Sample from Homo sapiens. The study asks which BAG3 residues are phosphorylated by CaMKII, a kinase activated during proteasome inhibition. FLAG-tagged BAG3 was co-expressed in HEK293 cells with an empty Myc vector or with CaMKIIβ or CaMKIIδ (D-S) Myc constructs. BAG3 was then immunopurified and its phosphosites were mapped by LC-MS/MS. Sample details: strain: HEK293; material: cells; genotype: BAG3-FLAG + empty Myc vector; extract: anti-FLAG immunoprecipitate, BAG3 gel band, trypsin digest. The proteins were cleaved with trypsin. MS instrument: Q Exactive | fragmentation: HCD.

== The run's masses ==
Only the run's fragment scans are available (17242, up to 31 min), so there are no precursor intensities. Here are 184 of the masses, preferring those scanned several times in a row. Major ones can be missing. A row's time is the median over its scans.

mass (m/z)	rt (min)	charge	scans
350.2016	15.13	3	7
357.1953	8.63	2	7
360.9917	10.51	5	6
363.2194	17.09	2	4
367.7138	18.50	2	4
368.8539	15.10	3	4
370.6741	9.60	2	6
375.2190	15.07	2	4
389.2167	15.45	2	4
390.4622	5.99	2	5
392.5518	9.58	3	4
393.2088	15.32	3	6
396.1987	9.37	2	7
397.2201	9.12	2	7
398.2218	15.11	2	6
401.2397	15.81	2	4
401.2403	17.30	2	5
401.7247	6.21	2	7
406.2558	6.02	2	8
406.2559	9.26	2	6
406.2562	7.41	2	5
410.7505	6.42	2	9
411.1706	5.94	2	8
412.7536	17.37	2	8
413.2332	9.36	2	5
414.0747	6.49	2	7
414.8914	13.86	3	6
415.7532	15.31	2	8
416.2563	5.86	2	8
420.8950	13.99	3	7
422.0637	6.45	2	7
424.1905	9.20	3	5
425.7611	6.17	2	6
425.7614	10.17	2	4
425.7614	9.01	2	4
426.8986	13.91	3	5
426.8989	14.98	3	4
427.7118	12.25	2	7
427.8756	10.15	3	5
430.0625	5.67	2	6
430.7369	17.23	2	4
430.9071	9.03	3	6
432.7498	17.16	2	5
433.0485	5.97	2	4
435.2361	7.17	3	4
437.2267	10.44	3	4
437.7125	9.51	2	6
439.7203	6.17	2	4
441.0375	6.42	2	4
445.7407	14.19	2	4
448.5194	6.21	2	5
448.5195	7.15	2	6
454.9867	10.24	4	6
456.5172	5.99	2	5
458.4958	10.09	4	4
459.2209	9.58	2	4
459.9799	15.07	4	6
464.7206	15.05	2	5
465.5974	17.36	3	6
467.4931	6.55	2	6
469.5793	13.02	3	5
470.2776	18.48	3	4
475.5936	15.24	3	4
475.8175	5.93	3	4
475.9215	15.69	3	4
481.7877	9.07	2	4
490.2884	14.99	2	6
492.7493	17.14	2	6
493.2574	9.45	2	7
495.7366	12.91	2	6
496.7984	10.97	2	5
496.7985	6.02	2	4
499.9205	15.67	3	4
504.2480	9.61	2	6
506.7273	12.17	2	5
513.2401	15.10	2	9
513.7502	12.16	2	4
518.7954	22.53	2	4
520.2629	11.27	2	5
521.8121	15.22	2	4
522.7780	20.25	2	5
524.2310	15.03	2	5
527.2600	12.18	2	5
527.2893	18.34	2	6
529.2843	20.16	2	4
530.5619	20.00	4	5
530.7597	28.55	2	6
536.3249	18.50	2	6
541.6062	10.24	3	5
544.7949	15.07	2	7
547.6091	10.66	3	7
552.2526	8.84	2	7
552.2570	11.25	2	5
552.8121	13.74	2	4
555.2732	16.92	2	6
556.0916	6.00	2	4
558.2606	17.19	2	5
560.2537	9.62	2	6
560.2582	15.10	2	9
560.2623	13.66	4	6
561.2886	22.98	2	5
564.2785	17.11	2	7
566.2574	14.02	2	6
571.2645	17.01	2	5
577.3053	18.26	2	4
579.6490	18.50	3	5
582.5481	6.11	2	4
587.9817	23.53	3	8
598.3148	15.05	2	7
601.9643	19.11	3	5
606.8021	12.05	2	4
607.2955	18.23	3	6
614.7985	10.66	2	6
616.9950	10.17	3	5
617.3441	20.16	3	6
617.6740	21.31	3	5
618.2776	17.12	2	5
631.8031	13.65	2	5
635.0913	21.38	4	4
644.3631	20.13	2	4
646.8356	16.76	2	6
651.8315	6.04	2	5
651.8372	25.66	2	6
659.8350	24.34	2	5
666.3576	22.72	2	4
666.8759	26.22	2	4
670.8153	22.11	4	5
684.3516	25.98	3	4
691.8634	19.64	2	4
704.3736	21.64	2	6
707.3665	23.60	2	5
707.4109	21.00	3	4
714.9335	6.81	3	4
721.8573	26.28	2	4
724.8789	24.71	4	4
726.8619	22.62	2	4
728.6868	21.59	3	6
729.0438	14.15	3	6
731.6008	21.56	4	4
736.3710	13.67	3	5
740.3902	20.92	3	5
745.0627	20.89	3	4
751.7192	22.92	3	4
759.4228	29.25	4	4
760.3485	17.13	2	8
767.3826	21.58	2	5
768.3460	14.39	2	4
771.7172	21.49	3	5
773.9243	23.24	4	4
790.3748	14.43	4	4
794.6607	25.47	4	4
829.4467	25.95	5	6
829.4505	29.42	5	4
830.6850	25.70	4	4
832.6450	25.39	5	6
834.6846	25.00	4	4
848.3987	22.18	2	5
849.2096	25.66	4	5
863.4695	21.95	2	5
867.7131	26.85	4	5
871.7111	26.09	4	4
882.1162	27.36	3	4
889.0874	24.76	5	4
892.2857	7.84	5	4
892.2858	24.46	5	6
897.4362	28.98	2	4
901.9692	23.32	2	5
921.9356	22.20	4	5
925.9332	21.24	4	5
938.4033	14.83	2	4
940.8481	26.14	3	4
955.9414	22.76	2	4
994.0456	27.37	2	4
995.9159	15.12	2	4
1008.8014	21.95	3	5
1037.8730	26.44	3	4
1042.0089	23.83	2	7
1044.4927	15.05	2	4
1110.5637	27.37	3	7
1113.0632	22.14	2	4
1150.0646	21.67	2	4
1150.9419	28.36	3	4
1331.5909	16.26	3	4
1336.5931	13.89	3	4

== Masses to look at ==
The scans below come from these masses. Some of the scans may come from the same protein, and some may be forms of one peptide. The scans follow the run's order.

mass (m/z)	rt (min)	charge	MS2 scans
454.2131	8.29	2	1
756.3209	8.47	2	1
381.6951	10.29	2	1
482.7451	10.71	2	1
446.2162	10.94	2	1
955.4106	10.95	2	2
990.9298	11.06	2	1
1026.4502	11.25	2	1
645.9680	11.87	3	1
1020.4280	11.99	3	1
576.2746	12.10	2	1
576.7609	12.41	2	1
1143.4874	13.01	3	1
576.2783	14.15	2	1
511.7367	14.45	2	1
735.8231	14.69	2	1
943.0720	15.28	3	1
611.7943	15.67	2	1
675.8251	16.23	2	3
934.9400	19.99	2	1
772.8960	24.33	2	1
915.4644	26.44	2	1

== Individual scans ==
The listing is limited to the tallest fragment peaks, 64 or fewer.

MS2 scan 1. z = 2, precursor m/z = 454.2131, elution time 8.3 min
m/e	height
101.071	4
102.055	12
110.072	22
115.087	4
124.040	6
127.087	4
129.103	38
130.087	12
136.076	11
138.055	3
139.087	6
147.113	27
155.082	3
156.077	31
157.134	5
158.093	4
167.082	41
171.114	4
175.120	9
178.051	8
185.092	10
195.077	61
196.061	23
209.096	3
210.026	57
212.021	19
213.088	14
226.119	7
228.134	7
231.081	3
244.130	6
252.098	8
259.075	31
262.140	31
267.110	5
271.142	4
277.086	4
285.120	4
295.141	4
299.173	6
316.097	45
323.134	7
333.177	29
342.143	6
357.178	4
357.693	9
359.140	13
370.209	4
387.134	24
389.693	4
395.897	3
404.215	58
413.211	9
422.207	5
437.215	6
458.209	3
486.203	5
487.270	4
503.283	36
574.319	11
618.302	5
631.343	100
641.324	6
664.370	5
Interpretation: EM(+15.99)GAVAADK
Probability correct: 99%
From: BAG family molecular chaperone regulator 3 (BAG3, O95817)
Peaks accounted for: a1 at 102.06; y1-H2O at 129.10; y1-NH3 at 130.09; y1 at 147.11; internal AV at 171.11; b2-CH4SO at 213.09; internal GAV at 228.13; y2-H2O at 244.13; b2-H2O at 259.08; y2 at 262.14; b2 at 277.09; internal GAVA at 299.17; b3-H2O at 316.10; y3 at 333.18; internal VAAD at 357.18; y8-CH4SO++ at 357.69; b4-H2O at 387.13; y8++ at 389.69; y4 at 404.22; b5-H2O at 486.20; y5 at 503.28; y6 at 574.32; y7 at 631.34

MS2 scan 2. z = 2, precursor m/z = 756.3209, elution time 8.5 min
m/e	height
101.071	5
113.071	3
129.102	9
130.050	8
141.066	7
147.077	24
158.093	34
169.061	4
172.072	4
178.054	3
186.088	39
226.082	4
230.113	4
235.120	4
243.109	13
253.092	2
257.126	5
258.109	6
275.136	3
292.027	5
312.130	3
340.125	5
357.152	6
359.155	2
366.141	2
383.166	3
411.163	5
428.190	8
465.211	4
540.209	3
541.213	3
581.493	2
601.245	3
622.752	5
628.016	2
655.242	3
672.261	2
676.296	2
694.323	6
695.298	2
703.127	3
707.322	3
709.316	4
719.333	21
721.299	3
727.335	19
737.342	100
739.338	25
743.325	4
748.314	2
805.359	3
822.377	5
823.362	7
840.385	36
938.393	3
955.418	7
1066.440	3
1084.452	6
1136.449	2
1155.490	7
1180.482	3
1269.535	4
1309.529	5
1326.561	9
Interpretation: NAGNAEDPHTETQQ
Probability correct: 99%
From: BAG family molecular chaperone regulator 3 (BAG3, O95817)
Peaks accounted for: imm. Q at 101.07; y1-NH3 at 130.05; y1 at 147.08; a2 at 158.09; b2-NH3 at 169.06; internal GN at 172.07; b2 at 186.09; b3-NH3 at 226.08; internal TQ at 230.11; internal PH at 235.12; b3 at 243.11; y2-H2O at 257.13; y2-NH3 at 258.11; y2 at 275.14; b4-NH3 at 340.13; b4 at 357.15; y3-NH3 at 359.16; b5-NH3 at 411.16; b5 at 428.19; internal PHTE at 465.21; b6-NH3 at 540.21; b7-NH3 at 655.24; b7 at 672.26; y6 at 743.33; y7-H2O at 822.38; y7-NH3 at 823.36; y7 at 840.39; y8-NH3 at 938.39; y8 at 955.42; y9-H2O at 1066.44; y9 at 1084.45; b11 at 1136.45; y10 at 1155.49; y11 at 1269.54; y12-NH3 at 1309.53; y12 at 1326.56

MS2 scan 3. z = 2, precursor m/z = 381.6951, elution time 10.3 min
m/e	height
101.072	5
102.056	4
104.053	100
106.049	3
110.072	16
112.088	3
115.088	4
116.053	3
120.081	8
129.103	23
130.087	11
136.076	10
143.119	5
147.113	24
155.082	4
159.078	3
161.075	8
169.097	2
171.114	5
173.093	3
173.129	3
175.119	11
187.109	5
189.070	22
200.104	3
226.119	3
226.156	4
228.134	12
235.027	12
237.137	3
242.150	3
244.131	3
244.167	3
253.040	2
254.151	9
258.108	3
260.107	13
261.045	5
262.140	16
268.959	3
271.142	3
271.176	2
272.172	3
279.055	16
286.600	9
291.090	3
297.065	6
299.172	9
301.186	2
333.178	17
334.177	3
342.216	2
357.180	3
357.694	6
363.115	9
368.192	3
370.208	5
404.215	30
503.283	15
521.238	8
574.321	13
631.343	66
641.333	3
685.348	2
Compared with scan 1, the neutral mass is about 145.04 Da lighter. Recurring here: that scan's y1, y2, y3, y4, y5, y6 and y7.
Interpretation: MGAVAADK
Probability correct: 99%
From: BAG family molecular chaperone regulator 3 (BAG3, O95817)
Peaks accounted for: imm. M at 104.05; y1-H2O at 129.10; y1-NH3 at 130.09; internal AV-CO at 143.12; y1 at 147.11; a2 at 161.08; internal AV at 171.11; b2 at 189.07; internal GAV at 228.13; internal AVA at 242.15; y2-H2O at 244.13; internal AAD at 258.11; b3 at 260.11; y2 at 262.14; internal GAVA at 299.17; y3 at 333.18; internal VAAD at 357.18; y4 at 404.22; y5 at 503.28; y6 at 574.32; y7 at 631.34

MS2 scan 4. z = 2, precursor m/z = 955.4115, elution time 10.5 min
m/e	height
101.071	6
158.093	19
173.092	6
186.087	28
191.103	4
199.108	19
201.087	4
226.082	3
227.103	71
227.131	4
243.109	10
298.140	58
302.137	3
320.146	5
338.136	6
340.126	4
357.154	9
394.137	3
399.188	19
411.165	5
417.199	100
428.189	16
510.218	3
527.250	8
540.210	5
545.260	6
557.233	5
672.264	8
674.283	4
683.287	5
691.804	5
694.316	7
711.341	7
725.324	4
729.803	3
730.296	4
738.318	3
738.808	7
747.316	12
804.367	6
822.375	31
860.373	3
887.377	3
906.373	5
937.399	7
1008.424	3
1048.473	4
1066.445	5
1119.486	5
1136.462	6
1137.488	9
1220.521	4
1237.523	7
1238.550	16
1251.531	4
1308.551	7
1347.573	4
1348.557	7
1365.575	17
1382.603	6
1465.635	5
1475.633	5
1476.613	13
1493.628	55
Compared with scan 2, this peptide measures about 398.18 Da heavier. Recurring here: scan 2's b2, b3, b4, b5, b7 and b11. Shifted by that mass: scan 2's y1 to 545.26 (y5 here).
Interpretation: NAGNAEDPHTETQQPEAT
Probability correct: 99%
From: BAG family molecular chaperone regulator 3 (BAG3, O95817)
Peaks accounted for: imm. Q at 101.07; a2 at 158.09; y2-H2O at 173.09; b2 at 186.09; y2 at 191.10; internal PE-CO at 199.11; internal AE at 201.09; b3-NH3 at 226.08; internal PE at 227.10; b3 at 243.11; internal PEA at 298.14; y3-H2O at 302.14; y3 at 320.15; b4-NH3 at 340.13; b4 at 357.15; y4-H2O at 399.19; b5-NH3 at 411.17; y4 at 417.20; b5 at 428.19; y5-H2O at 527.25; b6-NH3 at 540.21; y5 at 545.26; b6 at 557.23; b7 at 672.26; b13-H2O++ at 674.28; b13++ at 683.29; internal PHTETQ at 694.32; b14-H2O++ at 738.32; b14-NH3++ at 738.81; b14++ at 747.32; b16++ at 860.37; b17-NH3++ at 887.38; b9 at 906.37; b11 at 1136.46; b12 at 1237.52; b13-H2O at 1347.57; b13-NH3 at 1348.56; b13 at 1365.58; a14 at 1465.64; b14-H2O at 1475.63; b14-NH3 at 1476.61; b14 at 1493.63

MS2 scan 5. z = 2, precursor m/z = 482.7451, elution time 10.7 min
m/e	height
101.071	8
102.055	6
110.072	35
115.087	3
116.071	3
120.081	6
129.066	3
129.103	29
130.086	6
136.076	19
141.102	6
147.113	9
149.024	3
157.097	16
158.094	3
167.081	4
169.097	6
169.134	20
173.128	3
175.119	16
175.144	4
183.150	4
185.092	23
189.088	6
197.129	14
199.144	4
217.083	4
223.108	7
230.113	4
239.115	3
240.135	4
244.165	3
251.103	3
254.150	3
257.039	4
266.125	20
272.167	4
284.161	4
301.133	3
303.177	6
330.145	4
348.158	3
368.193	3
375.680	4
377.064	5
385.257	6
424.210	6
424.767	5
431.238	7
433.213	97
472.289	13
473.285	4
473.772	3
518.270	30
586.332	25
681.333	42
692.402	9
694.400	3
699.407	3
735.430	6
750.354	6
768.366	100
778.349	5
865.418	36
Interpretation: VPSYSQGAR
Probability correct: 99%
From: E3 ubiquitin-protein ligase MARCHF7 (MARCHF7, Q9H992)
Peaks accounted for: imm. Q at 101.07; internal GA at 129.07; imm. Y at 136.08; internal PS-CO at 157.10; y1-NH3 at 158.09; internal PS-H2O at 167.08; a2 at 169.13; y1 at 175.12; internal PS at 185.09; b2 at 197.13; internal SY-CO at 223.11; internal SY at 251.10; b3 at 284.16; y3 at 303.18; internal PSY-H2O at 330.15; internal PSY at 348.16; y7-H2O++ at 375.68; y8-H2O++ at 424.21; y4 at 431.24; y8++ at 433.21; y5 at 518.27; y6 at 681.33; y7-H2O at 750.35; y7 at 768.37; y8 at 865.42

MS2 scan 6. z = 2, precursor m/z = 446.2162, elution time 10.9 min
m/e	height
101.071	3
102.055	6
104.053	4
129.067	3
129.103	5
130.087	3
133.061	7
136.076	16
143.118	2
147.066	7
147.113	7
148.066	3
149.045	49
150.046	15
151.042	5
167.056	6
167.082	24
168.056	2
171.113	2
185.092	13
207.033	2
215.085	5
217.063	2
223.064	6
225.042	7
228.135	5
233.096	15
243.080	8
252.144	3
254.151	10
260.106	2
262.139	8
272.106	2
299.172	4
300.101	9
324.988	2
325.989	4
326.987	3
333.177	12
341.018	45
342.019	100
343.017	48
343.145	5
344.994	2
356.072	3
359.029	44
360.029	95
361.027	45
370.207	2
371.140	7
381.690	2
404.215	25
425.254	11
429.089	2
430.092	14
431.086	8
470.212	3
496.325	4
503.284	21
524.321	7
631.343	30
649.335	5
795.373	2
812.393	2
Compared with scan 1, this peptide measures about 15.99 Da lighter. The peaks in common include that scan's y1, y2, y3, y4, y5 and y7. Moved by the same mass, divided by the ion's charge: scan 1's y8++ to 381.69.
Interpretation: EMGAVAADK
Probability correct: 99%
From: BAG family molecular chaperone regulator 3 (BAG3, O95817)
Peaks accounted for: a1 at 102.06; imm. M at 104.05; y1-H2O at 129.10; y1-NH3 at 130.09; y1 at 147.11; a2 at 233.10; b2-H2O at 243.08; y5++ at 252.14; y2 at 262.14; b3-H2O at 300.10; y3 at 333.18; b4-H2O at 371.14; y8++ at 381.69; y4 at 404.22; b5-H2O at 470.21; y5 at 503.28; y7 at 631.34

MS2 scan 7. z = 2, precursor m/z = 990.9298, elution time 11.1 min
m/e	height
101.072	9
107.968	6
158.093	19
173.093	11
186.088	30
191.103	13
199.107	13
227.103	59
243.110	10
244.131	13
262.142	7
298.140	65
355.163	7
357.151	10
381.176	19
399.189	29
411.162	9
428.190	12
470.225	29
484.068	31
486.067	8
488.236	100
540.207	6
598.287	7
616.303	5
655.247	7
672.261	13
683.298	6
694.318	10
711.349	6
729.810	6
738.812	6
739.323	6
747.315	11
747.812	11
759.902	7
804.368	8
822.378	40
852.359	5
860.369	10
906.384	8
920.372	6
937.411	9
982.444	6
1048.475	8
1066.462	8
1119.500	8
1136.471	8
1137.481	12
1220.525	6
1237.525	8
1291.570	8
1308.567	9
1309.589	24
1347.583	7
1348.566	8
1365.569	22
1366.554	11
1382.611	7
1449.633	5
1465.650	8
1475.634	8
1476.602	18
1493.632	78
Compared with scan 4, the neutral mass is about 71.04 Da heavier. The peaks in common include that scan's b9, b11, b12, b13, b13++, b14, b14++ and b16++. Moved by the same mass: that scan's y2 to 262.14 (y3 here), y4 to 488.24 (y5 here), y5 to 616.30 (y6 here).
Interpretation: NAGNAEDPHTETQQPEATA
Probability correct: 99%
From: BAG family molecular chaperone regulator 3 (BAG3, O95817)
Peaks accounted for: imm. Q at 101.07; a2 at 158.09; y2-H2O at 173.09; b2 at 186.09; y2 at 191.10; internal PE-CO at 199.11; internal PE at 227.10; b3 at 243.11; y3-H2O at 244.13; y3 at 262.14; internal PEA at 298.14; internal QPE at 355.16; b4 at 357.15; internal PEAT at 399.19; b5-NH3 at 411.16; b5 at 428.19; y5-H2O at 470.23; y5 at 488.24; b6-NH3 at 540.21; y6-H2O at 598.29; y6 at 616.30; b7 at 672.26; b13++ at 683.30; internal PHTETQ at 694.32; b14-NH3++ at 738.81; b14++ at 747.32; b14++ 13C at 747.81; b16++ at 860.37; b9 at 906.38; b18-H2O++ at 937.41; b11 at 1136.47; b12 at 1237.53; y12-H2O at 1291.57; y12 at 1309.59; b13-NH3 at 1348.57; b13 at 1365.57; b14-H2O at 1475.63; b14-NH3 at 1476.60; b14 at 1493.63

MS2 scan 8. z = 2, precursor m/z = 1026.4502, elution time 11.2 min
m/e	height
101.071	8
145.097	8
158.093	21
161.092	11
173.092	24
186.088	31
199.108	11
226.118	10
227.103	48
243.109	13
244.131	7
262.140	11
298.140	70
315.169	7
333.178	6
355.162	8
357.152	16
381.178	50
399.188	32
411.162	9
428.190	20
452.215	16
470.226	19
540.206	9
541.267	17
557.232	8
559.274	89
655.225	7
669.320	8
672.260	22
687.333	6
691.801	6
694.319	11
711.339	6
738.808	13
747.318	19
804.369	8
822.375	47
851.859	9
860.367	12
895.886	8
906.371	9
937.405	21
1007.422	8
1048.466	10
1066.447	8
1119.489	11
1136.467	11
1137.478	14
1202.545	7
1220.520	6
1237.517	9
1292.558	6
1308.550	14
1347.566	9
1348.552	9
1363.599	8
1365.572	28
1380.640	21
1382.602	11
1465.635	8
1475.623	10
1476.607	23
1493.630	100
Against scan 7, the neutral mass is about 71.04 Da heavier. The peaks in common include scan 7's b7, b9, b11, b12, b13, b14, b14++ and b16++. Moved by the same mass: scan 7's y2 to 262.14 (y3 here), y3 to 333.18 (y4 here), y5 to 559.27 (y6 here), y6 to 687.33 (y7 here), y12 to 1380.64 (y13 here).
Interpretation: NAGNAEDPHTETQQPEATAA
Probability correct: 99%
From: BAG family molecular chaperone regulator 3 (BAG3, O95817)
Peaks accounted for: imm. Q at 101.07; internal AT-CO at 145.10; a2 at 158.09; y2 at 161.09; internal AT at 173.09; b2 at 186.09; internal PE-CO at 199.11; internal QP at 226.12; internal PE at 227.10; b3 at 243.11; y3-H2O at 244.13; y3 at 262.14; internal PEA at 298.14; y4-H2O at 315.17; y4 at 333.18; internal QPE at 355.16; b4 at 357.15; internal PEAT at 399.19; b5-NH3 at 411.16; b5 at 428.19; internal PEATA at 470.23; b6-NH3 at 540.21; y6-H2O at 541.27; b6 at 557.23; y6 at 559.27; y7-H2O at 669.32; b7 at 672.26; y7 at 687.33; internal PHTETQ at 694.32; b14-NH3++ at 738.81; b14++ at 747.32; b16-NH3++ at 851.86; b16++ at 860.37; b17++ at 895.89; b9 at 906.37; b18-H2O++ at 937.41; b10 at 1007.42; b11 at 1136.47; b11 13C at 1137.48; b12 at 1237.52; b13-H2O at 1347.57; b13-NH3 at 1348.55; b13 at 1365.57; y13 at 1380.64; a14 at 1465.64; b14-H2O at 1475.62; b14-NH3 at 1476.61; b14 at 1493.63

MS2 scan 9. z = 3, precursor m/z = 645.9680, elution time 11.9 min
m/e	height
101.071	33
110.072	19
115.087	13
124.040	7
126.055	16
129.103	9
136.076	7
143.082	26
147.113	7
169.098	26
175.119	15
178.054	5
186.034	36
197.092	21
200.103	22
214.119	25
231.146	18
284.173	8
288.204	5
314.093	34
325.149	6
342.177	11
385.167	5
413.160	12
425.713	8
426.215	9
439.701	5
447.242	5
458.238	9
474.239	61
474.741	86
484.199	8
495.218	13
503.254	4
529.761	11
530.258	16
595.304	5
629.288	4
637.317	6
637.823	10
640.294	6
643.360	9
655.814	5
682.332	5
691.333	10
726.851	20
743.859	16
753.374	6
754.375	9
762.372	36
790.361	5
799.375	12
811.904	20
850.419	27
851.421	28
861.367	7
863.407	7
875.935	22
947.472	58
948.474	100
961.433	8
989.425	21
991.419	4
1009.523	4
Interpretation: unassigned

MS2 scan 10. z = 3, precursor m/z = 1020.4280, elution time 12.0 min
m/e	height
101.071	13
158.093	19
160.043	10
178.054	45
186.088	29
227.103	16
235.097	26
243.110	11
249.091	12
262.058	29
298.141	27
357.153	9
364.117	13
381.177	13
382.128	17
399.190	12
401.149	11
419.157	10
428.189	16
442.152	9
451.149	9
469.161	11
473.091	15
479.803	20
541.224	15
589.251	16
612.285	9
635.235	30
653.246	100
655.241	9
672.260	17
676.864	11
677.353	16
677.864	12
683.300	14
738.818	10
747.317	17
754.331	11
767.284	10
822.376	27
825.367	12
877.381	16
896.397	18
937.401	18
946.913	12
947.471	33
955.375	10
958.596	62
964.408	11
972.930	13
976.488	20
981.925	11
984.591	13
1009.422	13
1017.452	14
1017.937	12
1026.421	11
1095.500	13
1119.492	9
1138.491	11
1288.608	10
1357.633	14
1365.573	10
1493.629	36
Relative to scan 8, this peptide measures about 1007.38 Da heavier. The peaks in common include scan 8's b2, b3, b4, b5, b7, b13, b14 and b14++.
Interpretation: NAGNAEDPHTETQQPEATAAATSNPSSM(+15.99)TD
Probability correct: 99%
From: BAG family molecular chaperone regulator 3 (BAG3, O95817)
Peaks accounted for: imm. Q at 101.07; a2 at 158.09; b2 at 186.09; internal PE at 227.10; y2 at 235.10; b3 at 243.11; internal M(+15.99)T at 249.09; internal PEA at 298.14; b4 at 357.15; y3-H2O at 364.12; y3 at 382.13; internal PEAT at 399.19; b5 at 428.19; y4-H2O at 451.15; y4 at 469.16; y6-CH4SO at 589.25; y6-H2O at 635.24; y6 at 653.25; b7-NH3 at 655.24; b7 at 672.26; b14++ at 747.32; y7 at 767.28; b18-H2O++ at 937.40; y9 at 955.38; b19-H2O++ at 972.93; b19++ at 981.93; b20++ at 1017.45; y10 at 1026.42; b23-NH3++ at 1138.49; b13 at 1365.57; b14 at 1493.63

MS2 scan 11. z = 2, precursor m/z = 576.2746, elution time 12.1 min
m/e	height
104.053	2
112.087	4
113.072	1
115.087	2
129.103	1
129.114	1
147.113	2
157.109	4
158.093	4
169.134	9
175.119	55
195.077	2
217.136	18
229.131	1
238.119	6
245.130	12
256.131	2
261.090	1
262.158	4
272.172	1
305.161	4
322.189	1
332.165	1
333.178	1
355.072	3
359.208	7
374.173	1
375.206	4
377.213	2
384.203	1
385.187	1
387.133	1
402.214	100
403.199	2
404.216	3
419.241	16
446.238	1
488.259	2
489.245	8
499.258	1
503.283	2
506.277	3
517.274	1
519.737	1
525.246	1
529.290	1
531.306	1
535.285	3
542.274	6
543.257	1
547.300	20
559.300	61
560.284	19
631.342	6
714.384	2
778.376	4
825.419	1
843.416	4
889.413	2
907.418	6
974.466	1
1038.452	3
Against scan 1, this peptide measures about 244.12 Da heavier. Recurring here: scan 1's y1, y3, y4, y5 and y7.
Interpretation: IMEM(+15.99)GAVAADK
Probability correct: 90%
From: BAG family molecular chaperone regulator 3 (BAG3, O95817)
Peaks accounted for: imm. M at 104.05; y1-H2O at 129.10; y1 at 147.11; a2 at 217.14; b2 at 245.13; y3 at 333.18; b3 at 374.17; y4 at 404.22; y5 at 503.28; y10++ at 519.74; y7 at 631.34; y8-CH4SO at 714.38; y8 at 778.38; y9-CH4SO at 843.42; y9-H2O at 889.41; y9 at 907.42; y10-CH4SO at 974.47; y10 at 1038.45

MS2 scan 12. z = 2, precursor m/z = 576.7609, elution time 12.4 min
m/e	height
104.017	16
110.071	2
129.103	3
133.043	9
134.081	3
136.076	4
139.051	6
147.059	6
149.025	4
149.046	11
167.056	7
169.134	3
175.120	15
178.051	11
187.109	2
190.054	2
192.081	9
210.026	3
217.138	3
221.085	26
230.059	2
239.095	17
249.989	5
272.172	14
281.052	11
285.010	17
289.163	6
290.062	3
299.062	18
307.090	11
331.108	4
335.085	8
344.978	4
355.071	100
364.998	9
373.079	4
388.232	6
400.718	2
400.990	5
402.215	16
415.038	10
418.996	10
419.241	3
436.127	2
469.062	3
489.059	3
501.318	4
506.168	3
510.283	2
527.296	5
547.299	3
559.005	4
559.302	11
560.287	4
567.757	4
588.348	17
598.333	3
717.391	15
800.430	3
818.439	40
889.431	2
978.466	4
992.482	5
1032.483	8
Interpretation: C(+57.02)C(+71.04)TESLVNR
Probability correct: 90%
From: Albumin (ALB, P02769, Bos taurus), a common contaminant
Peaks accounted for: a1 at 133.04; y1 at 175.12; y2 at 289.16; a2 at 307.09; b2 at 335.09; y3 at 388.23; y7-H2O++ at 400.72; y4 at 501.32; precursor-H2O++ at 567.76; y5 at 588.35; y6 at 717.39; y7-H2O at 800.43; y7 at 818.44; y8 at 992.48

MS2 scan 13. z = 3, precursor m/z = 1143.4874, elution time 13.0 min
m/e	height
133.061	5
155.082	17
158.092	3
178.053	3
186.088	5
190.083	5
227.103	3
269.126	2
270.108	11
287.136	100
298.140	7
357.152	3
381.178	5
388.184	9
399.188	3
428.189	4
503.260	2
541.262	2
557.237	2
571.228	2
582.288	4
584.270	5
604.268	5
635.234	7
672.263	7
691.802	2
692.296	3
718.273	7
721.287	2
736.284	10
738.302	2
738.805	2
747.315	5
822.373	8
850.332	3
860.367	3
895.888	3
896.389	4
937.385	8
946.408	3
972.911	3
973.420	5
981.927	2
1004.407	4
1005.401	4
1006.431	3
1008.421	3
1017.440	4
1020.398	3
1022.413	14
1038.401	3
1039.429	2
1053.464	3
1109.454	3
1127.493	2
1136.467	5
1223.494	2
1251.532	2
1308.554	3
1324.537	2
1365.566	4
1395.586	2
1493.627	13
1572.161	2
Against scan 10, the neutral mass is about 369.18 Da heavier. The peaks in common include that scan's b4, b5, b7, b13, b14, b14++, b19++ and b20++. Shifted by that mass: that scan's y2 to 604.27 (y6 here), y6 to 1022.41 (y10 here), y9 to 1324.54 (y13 here), y10 to 1395.59 (y14 here).
Interpretation: NAGNAEDPHTETQQPEATAAATSNPSSM(+15.99)TDTPGN
Probability correct: 98%
From: BAG family molecular chaperone regulator 3 (BAG3, O95817)
Peaks accounted for: y1 at 133.06; internal PG at 155.08; a2 at 158.09; b2 at 186.09; y2 at 190.08; internal PE at 227.10; y3-H2O at 269.13; y3-NH3 at 270.11; y3 at 287.14; internal PEA at 298.14; b4 at 357.15; y4 at 388.18; internal PEAT at 399.19; b5 at 428.19; internal PEATAA at 541.26; b6 at 557.24; y6 at 604.27; internal PSSM(+15.99)TD at 635.23; b7 at 672.26; b14-H2O++ at 738.30; b14-NH3++ at 738.81; b14++ at 747.32; b16++ at 860.37; b17++ at 895.89; b17++ 13C at 896.39; b18++ at 946.41; b19-H2O++ at 972.91; b19-NH3++ at 973.42; b19++ at 981.93; y10-H2O at 1004.41; y10-NH3 at 1005.40; b20++ at 1017.44; y10 at 1022.41; b11 at 1136.47; y12 at 1223.49; y13 at 1324.54; b13 at 1365.57; y14 at 1395.59; b14 at 1493.63

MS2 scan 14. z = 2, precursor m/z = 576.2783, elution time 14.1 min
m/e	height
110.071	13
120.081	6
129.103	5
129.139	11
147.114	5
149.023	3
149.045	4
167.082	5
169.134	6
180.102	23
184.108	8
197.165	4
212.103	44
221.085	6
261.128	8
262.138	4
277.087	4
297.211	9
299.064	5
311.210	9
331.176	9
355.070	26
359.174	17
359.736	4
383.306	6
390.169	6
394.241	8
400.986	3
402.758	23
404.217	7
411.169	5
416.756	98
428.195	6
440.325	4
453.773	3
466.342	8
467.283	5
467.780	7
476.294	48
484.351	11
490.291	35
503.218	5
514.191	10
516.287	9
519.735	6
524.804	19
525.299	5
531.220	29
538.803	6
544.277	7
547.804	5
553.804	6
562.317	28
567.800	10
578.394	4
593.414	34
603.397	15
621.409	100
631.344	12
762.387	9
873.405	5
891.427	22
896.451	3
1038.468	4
The same precursor as scan 11, but 2 min later. A modification may sit on another residue here, which would move the fragments between the two sites. Shared peaks include scan 11's y1, y4, y7, y10 and y10++.
Interpretation: IM(+15.99)EMGAVAADK
Probability correct: 90%
From: BAG family molecular chaperone regulator 3 (BAG3, O95817)
Peaks accounted for: y1-H2O at 129.10; y1 at 147.11; b2 at 261.13; y2 at 262.14; b3 at 390.17; y4 at 404.22; y10++ at 519.74; precursor-CH4SO++ at 544.28; y7 at 631.34; y8 at 762.39; y9-H2O at 873.41; y9 at 891.43; y10 at 1038.47

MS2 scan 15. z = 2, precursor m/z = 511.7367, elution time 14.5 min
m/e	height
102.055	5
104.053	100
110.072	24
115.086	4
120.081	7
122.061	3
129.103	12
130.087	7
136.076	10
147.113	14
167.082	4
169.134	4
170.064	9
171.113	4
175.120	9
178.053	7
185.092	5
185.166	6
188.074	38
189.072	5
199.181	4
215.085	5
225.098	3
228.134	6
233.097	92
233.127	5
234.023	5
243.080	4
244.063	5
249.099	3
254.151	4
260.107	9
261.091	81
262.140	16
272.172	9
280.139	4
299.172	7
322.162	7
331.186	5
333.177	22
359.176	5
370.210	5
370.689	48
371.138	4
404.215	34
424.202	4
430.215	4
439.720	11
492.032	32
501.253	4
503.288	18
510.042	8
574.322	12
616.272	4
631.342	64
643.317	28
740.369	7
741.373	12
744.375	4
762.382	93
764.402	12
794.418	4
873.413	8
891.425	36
Relative to scan 6, this peptide measures about 131.04 Da heavier. The peaks in common include scan 6's y1, y2, y3, y4, y5 and y7.
Interpretation: MEMGAVAADK
Probability correct: 99%
From: BAG family molecular chaperone regulator 3 (BAG3, O95817)
Peaks accounted for: imm. E at 102.06; imm. M at 104.05; y1-H2O at 129.10; y1-NH3 at 130.09; y1 at 147.11; internal AV at 171.11; internal GAV at 228.13; a2 at 233.10; b2-H2O at 243.08; internal MGA at 260.11; b2 at 261.09; y2 at 262.14; internal GAVA at 299.17; y3 at 333.18; internal MGAV at 359.18; y4 at 404.22; y5 at 503.29; y6 at 574.32; y7 at 631.34; y8-H2O at 744.38; y8 at 762.38; y9-H2O at 873.41; y9 at 891.43

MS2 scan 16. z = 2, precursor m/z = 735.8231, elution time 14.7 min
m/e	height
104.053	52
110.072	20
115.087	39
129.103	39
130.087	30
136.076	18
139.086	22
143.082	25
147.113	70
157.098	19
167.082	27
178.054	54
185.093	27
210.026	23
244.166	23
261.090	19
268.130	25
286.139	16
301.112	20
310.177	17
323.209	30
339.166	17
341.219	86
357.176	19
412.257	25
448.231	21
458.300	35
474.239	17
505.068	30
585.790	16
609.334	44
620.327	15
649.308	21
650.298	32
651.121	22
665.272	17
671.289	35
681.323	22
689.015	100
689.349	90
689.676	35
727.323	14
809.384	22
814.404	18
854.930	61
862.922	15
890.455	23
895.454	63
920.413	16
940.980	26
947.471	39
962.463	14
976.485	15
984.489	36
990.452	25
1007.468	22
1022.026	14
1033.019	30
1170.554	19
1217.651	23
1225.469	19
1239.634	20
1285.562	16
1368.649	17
Interpretation: ANDYTTEYSASVK + a sodium ion in place of a proton (+21.982 Da) (site open)
Probability correct: 40%
Peaks accounted for: y1-H2O at 129.10; y1-NH3 at 130.09; imm. Y at 136.08; y1 at 147.11; b3 at 301.11; y9 at 1007.47; b11 at 1225.47; y11 at 1285.56

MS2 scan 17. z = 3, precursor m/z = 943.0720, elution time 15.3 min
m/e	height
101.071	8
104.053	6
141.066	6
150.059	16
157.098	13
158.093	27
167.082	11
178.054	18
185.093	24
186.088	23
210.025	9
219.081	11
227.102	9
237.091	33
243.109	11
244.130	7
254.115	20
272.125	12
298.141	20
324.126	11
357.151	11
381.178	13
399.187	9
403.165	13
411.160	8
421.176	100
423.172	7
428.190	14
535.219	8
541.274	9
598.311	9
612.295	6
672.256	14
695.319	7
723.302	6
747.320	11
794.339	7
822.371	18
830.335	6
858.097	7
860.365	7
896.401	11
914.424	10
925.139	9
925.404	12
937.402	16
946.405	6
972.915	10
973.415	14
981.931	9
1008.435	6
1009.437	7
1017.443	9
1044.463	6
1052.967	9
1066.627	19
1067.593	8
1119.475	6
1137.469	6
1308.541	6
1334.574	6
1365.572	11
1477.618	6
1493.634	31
Compared with scan 8, this peptide measures about 775.31 Da heavier. Shared peaks include that scan's b3, b4, b5, b7, b13, b14, b14++ and b16++.
Interpretation: NAGNAEDPHTETQQPEATAAATSNPSSM
Probability correct: 99%
From: BAG family molecular chaperone regulator 3 (BAG3, O95817)
Peaks accounted for: imm. Q at 101.07; imm. M at 104.05; y1 at 150.06; internal PS-CO at 157.10; a2 at 158.09; internal PS-H2O at 167.08; internal PS at 185.09; b2 at 186.09; y2-H2O at 219.08; internal PE at 227.10; y2 at 237.09; b3 at 243.11; internal ATA at 244.13; internal PSS-H2O at 254.12; internal PSS at 272.13; internal PEA at 298.14; y3 at 324.13; b4 at 357.15; internal PEAT at 399.19; y4-H2O at 403.17; b5-NH3 at 411.16; y4 at 421.18; b5 at 428.19; y5 at 535.22; b7 at 672.26; y7 at 723.30; b14++ at 747.32; y8 at 794.34; b16++ at 860.37; precursor-NH3+++ at 937.40; b18++ at 946.41; b19-H2O++ at 972.92; b19-NH3++ at 973.42; b19++ at 981.93; b20-H2O++ at 1008.44; b20++ at 1017.44; b21-NH3++ at 1044.46; b21++ at 1052.97; b13 at 1365.57; b14 at 1493.63

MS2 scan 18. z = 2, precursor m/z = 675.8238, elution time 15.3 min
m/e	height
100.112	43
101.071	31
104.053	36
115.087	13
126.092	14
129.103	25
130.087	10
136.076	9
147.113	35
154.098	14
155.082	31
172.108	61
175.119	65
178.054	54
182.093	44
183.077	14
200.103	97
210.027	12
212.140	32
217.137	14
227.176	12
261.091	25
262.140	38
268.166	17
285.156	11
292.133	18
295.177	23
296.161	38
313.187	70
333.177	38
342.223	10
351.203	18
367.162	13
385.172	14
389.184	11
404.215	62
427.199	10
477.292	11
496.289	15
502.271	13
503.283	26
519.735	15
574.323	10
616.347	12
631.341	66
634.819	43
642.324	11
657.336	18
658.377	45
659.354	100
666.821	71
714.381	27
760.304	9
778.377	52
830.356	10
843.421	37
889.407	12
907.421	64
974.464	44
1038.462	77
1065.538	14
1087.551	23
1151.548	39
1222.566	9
Compared with scan 14, this peptide measures about 199.09 Da heavier. The peaks in common include that scan's y1, y2, y4, y7, y10 and y10++.
Interpretation: QAIMEM(+15.99)GAVAADK
Probability correct: 99%
From: BAG family molecular chaperone regulator 3 (BAG3, O95817)
Peaks accounted for: a1 at 101.07; imm. M at 104.05; y1-H2O at 129.10; y1-NH3 at 130.09; y1 at 147.11; a2 at 172.11; b2-H2O at 182.09; b2-NH3 at 183.08; b2 at 200.10; internal ME at 261.09; y2 at 262.14; b3-H2O at 295.18; b3-NH3 at 296.16; b3 at 313.19; y3 at 333.18; y4 at 404.22; b4-NH3 at 427.20; y5 at 503.28; y10++ at 519.74; y6 at 574.32; y7 at 631.34; precursor-H2O++ at 666.82; y8-CH4SO at 714.38; b7-NH3 at 760.30; y8 at 778.38; b8-H2O at 830.36; y9-CH4SO at 843.42; y9-H2O at 889.41; y9 at 907.42; y10-CH4SO at 974.46; y10 at 1038.46; y11-CH4SO at 1087.55; y11 at 1151.55

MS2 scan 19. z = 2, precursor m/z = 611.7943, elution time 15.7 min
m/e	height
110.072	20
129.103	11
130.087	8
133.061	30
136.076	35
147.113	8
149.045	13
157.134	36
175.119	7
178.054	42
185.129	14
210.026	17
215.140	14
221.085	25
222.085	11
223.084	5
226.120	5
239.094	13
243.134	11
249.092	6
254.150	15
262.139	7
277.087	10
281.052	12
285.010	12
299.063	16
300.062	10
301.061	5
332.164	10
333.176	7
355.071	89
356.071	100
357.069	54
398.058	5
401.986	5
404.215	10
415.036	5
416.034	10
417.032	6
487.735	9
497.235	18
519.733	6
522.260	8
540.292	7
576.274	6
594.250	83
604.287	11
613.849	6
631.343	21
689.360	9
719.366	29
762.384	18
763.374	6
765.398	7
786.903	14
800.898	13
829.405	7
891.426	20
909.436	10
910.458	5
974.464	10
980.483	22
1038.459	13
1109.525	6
Against scan 14, this peptide measures about 71.03 Da heavier. The peaks in common include that scan's y1, y2, y4, y7, y8, y9, y10 and y10++. Shifted by that mass: scan 14's b2 to 332.16 (b3 here).
Interpretation: AIM(+15.99)EMGAVAADK
Probability correct: 99%
From: BAG family molecular chaperone regulator 3 (BAG3, O95817)
Peaks accounted for: y1-H2O at 129.10; y1-NH3 at 130.09; y1 at 147.11; a2 at 157.13; b2 at 185.13; y2 at 262.14; b3 at 332.16; y3 at 333.18; y4 at 404.22; y10-CH4SO++ at 487.74; y10++ at 519.73; y11++ at 576.27; y7 at 631.34; y8 at 762.38; y9 at 891.43; y10-CH4SO at 974.46; y10 at 1038.46

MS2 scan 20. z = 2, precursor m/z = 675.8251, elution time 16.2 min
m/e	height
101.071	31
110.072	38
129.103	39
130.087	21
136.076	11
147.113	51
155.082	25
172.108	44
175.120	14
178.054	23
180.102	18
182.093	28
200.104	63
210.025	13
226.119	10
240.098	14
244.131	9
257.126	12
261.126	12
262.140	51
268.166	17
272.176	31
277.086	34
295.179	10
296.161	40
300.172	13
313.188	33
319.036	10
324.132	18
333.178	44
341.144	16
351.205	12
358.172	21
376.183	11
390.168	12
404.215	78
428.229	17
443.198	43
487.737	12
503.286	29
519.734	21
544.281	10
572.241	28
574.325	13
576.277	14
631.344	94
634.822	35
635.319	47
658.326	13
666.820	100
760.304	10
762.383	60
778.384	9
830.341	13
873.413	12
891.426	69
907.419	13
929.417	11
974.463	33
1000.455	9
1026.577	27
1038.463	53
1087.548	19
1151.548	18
The same precursor as scan 18. A modification may sit on another residue here, which would move the fragments between the two sites. The peaks in common include scan 18's y3, y4, y5, y6, y7, y10, y10++ and y11.
Interpretation: QAIM(+15.99)EMGAVAADK
Probability correct: 99%
From: BAG family molecular chaperone regulator 3 (BAG3, O95817)
Peaks accounted for: a1 at 101.07; y1-H2O at 129.10; y1-NH3 at 130.09; y1 at 147.11; a2 at 172.11; b2-H2O at 182.09; b2 at 200.10; y2-H2O at 244.13; internal IM(+15.99) at 261.13; y2 at 262.14; internal M(+15.99)E at 277.09; b3-H2O at 295.18; b3-NH3 at 296.16; b3 at 313.19; y3 at 333.18; internal IM(+15.99)E at 390.17; y4 at 404.22; b4-NH3 at 443.20; y10-CH4SO++ at 487.74; y5 at 503.29; y10++ at 519.73; y11-CH4SO++ at 544.28; b5-NH3 at 572.24; y6 at 574.33; y11++ at 576.28; y7 at 631.34; precursor-H2O++ at 666.82; b7-NH3 at 760.30; y8 at 762.38; y9-H2O at 873.41; y9 at 891.43; b9-H2O at 929.42; y10-CH4SO at 974.46; b10-H2O at 1000.46; y10 at 1038.46; y11-CH4SO at 1087.55; y11 at 1151.55

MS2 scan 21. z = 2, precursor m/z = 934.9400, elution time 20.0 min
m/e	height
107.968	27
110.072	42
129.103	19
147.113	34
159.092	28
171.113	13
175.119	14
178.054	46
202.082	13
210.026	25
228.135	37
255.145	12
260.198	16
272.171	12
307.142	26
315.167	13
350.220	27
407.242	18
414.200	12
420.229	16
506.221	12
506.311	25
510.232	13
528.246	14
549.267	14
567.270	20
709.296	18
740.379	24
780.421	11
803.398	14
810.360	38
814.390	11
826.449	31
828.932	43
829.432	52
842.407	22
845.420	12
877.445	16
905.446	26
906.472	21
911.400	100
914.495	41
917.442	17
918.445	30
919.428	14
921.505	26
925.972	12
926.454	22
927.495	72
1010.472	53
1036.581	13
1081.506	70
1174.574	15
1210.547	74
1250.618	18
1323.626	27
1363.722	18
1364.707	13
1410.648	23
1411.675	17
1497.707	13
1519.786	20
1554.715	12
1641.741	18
Interpretation: INSGSSLEAVTTC(+57.02)ELC(+57.02)K
Probability correct: 99%
From: E3 ubiquitin-protein ligase MARCHF7 (MARCHF7, Q9H992)
Peaks accounted for: y1-H2O at 129.10; y1 at 147.11; b2 at 228.14; y2 at 307.14; b3 at 315.17; y3 at 420.23; b6-H2O at 528.25; y4 at 549.27; y5 at 709.30; y6 at 810.36; y7 at 911.40; y8 at 1010.47; y9 at 1081.51; y10 at 1210.55; y11 at 1323.63; y12 at 1410.65; y13 at 1497.71; y14 at 1554.72; y15 at 1641.74

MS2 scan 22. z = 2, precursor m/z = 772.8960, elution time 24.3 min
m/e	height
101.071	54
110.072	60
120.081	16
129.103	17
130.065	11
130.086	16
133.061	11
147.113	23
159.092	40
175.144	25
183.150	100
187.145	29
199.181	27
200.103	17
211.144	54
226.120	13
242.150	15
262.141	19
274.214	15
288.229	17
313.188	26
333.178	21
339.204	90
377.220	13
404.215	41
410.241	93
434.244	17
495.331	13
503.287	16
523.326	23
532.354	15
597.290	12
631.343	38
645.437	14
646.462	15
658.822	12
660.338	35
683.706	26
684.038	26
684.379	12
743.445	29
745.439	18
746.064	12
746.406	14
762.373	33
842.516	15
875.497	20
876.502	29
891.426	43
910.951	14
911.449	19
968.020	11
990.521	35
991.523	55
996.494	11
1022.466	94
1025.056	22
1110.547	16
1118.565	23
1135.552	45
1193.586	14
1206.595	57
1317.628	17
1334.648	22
Against scan 15, the neutral mass is about 522.32 Da heavier. The peaks in common include that scan's y1, y2, y3, y4, y5, y7 and y9.
Interpretation: PLQAIMEMGAVAADK
Probability correct: 99%
From: BAG family molecular chaperone regulator 3 (BAG3, O95817)
Peaks accounted for: imm. Q at 101.07; y1-H2O at 129.10; y1-NH3 at 130.09; y1 at 147.11; a2 at 183.15; internal QA at 200.10; b2 at 211.14; internal LQ at 242.15; y2 at 262.14; internal LQA at 313.19; y3 at 333.18; b3 at 339.20; y4 at 404.22; b4 at 410.24; a5 at 495.33; y5 at 503.29; b5 at 523.33; y7 at 631.34; y13-H2O++ at 658.82; y9 at 891.43; y10 at 1022.47; y11 at 1135.55; y12 at 1206.60; y13-NH3 at 1317.63; y13 at 1334.65

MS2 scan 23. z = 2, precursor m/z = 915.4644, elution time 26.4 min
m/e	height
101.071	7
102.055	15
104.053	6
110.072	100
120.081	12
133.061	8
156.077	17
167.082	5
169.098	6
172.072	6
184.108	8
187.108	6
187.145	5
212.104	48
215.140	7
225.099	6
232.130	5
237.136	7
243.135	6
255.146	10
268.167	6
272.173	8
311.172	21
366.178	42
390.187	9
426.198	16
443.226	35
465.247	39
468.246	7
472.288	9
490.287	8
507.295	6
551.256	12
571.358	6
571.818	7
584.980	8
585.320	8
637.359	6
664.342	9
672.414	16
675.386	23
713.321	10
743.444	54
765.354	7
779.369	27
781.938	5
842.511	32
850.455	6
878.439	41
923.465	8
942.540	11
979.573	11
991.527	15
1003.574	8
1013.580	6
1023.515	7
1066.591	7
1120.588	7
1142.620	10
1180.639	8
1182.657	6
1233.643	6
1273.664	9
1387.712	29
Interpretation: DLHVPIPAVAEMNPNVN
Probability correct: 99%
Peaks accounted for: imm. E at 102.06; imm. M at 104.05; imm. H at 110.07; y1 at 133.06; y2 at 232.13; internal PAV at 268.17; internal PNV at 311.17; b3 at 366.18; y4-NH3 at 426.20; y4 at 443.23; b4 at 465.25; internal PAVAE at 468.25; b10++ at 507.30; b11++ at 571.82; b6 at 675.39; b9 at 942.54; b10 at 1013.58; b11 at 1142.62; b12 at 1273.66; b13 at 1387.71

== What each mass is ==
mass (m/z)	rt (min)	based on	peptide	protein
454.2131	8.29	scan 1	EM(+15.99)GAVAADK	BAG3
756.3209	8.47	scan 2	NAGNAEDPHTETQQ	BAG3
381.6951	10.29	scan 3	MGAVAADK	BAG3
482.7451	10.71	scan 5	VPSYSQGAR	MARCHF7
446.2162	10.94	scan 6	EMGAVAADK	BAG3
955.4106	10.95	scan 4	NAGNAEDPHTETQQPEAT	BAG3
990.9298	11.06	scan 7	NAGNAEDPHTETQQPEATA	BAG3
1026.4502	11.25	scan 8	NAGNAEDPHTETQQPEATAA	BAG3
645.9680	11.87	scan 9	unknown	-
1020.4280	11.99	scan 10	NAGNAEDPHTETQQPEATAAATSNPSSM(+15.99)TD	BAG3
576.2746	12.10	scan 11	IMEM(+15.99)GAVAADK	BAG3
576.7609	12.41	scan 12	C(+57.02)C(+71.04)TESLVNR	ALB of Bos taurus, a contaminant
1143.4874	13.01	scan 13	NAGNAEDPHTETQQPEATAAATSNPSSM(+15.99)TDTPGN	BAG3
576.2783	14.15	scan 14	IM(+15.99)EMGAVAADK	BAG3
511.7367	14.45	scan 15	MEMGAVAADK	BAG3
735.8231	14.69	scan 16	ANDYTTEYSASVK plus a sodium ion in place of a proton (+21.982 Da), site not determined (only a guess)	-
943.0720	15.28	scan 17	NAGNAEDPHTETQQPEATAAATSNPSSM	BAG3
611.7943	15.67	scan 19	AIM(+15.99)EMGAVAADK	BAG3
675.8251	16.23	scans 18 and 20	QAIMEM(+15.99)GAVAADK	BAG3
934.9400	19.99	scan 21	INSGSSLEAVTTC(+57.02)ELC(+57.02)K	MARCHF7
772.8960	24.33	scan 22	PLQAIMEMGAVAADK	BAG3
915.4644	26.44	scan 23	DLHVPIPAVAEMNPNVN	-

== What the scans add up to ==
- Scans 1, 2, 3, 4, 6, 7, 8, 10, 11, 13, 14, 15, 17, 18, 19, 20 and 22: 14 peptides of BAG family molecular chaperone regulator 3 (BAG3, O95817). These scans cover residues 520-534 and 538-571 of its 575 residues.
- Scans 5 and 21: 2 peptides of E3 ubiquitin-protein ligase MARCHF7 (MARCHF7, Q9H992). These scans cover residues 177-185 and 592-608 of its 704 residues.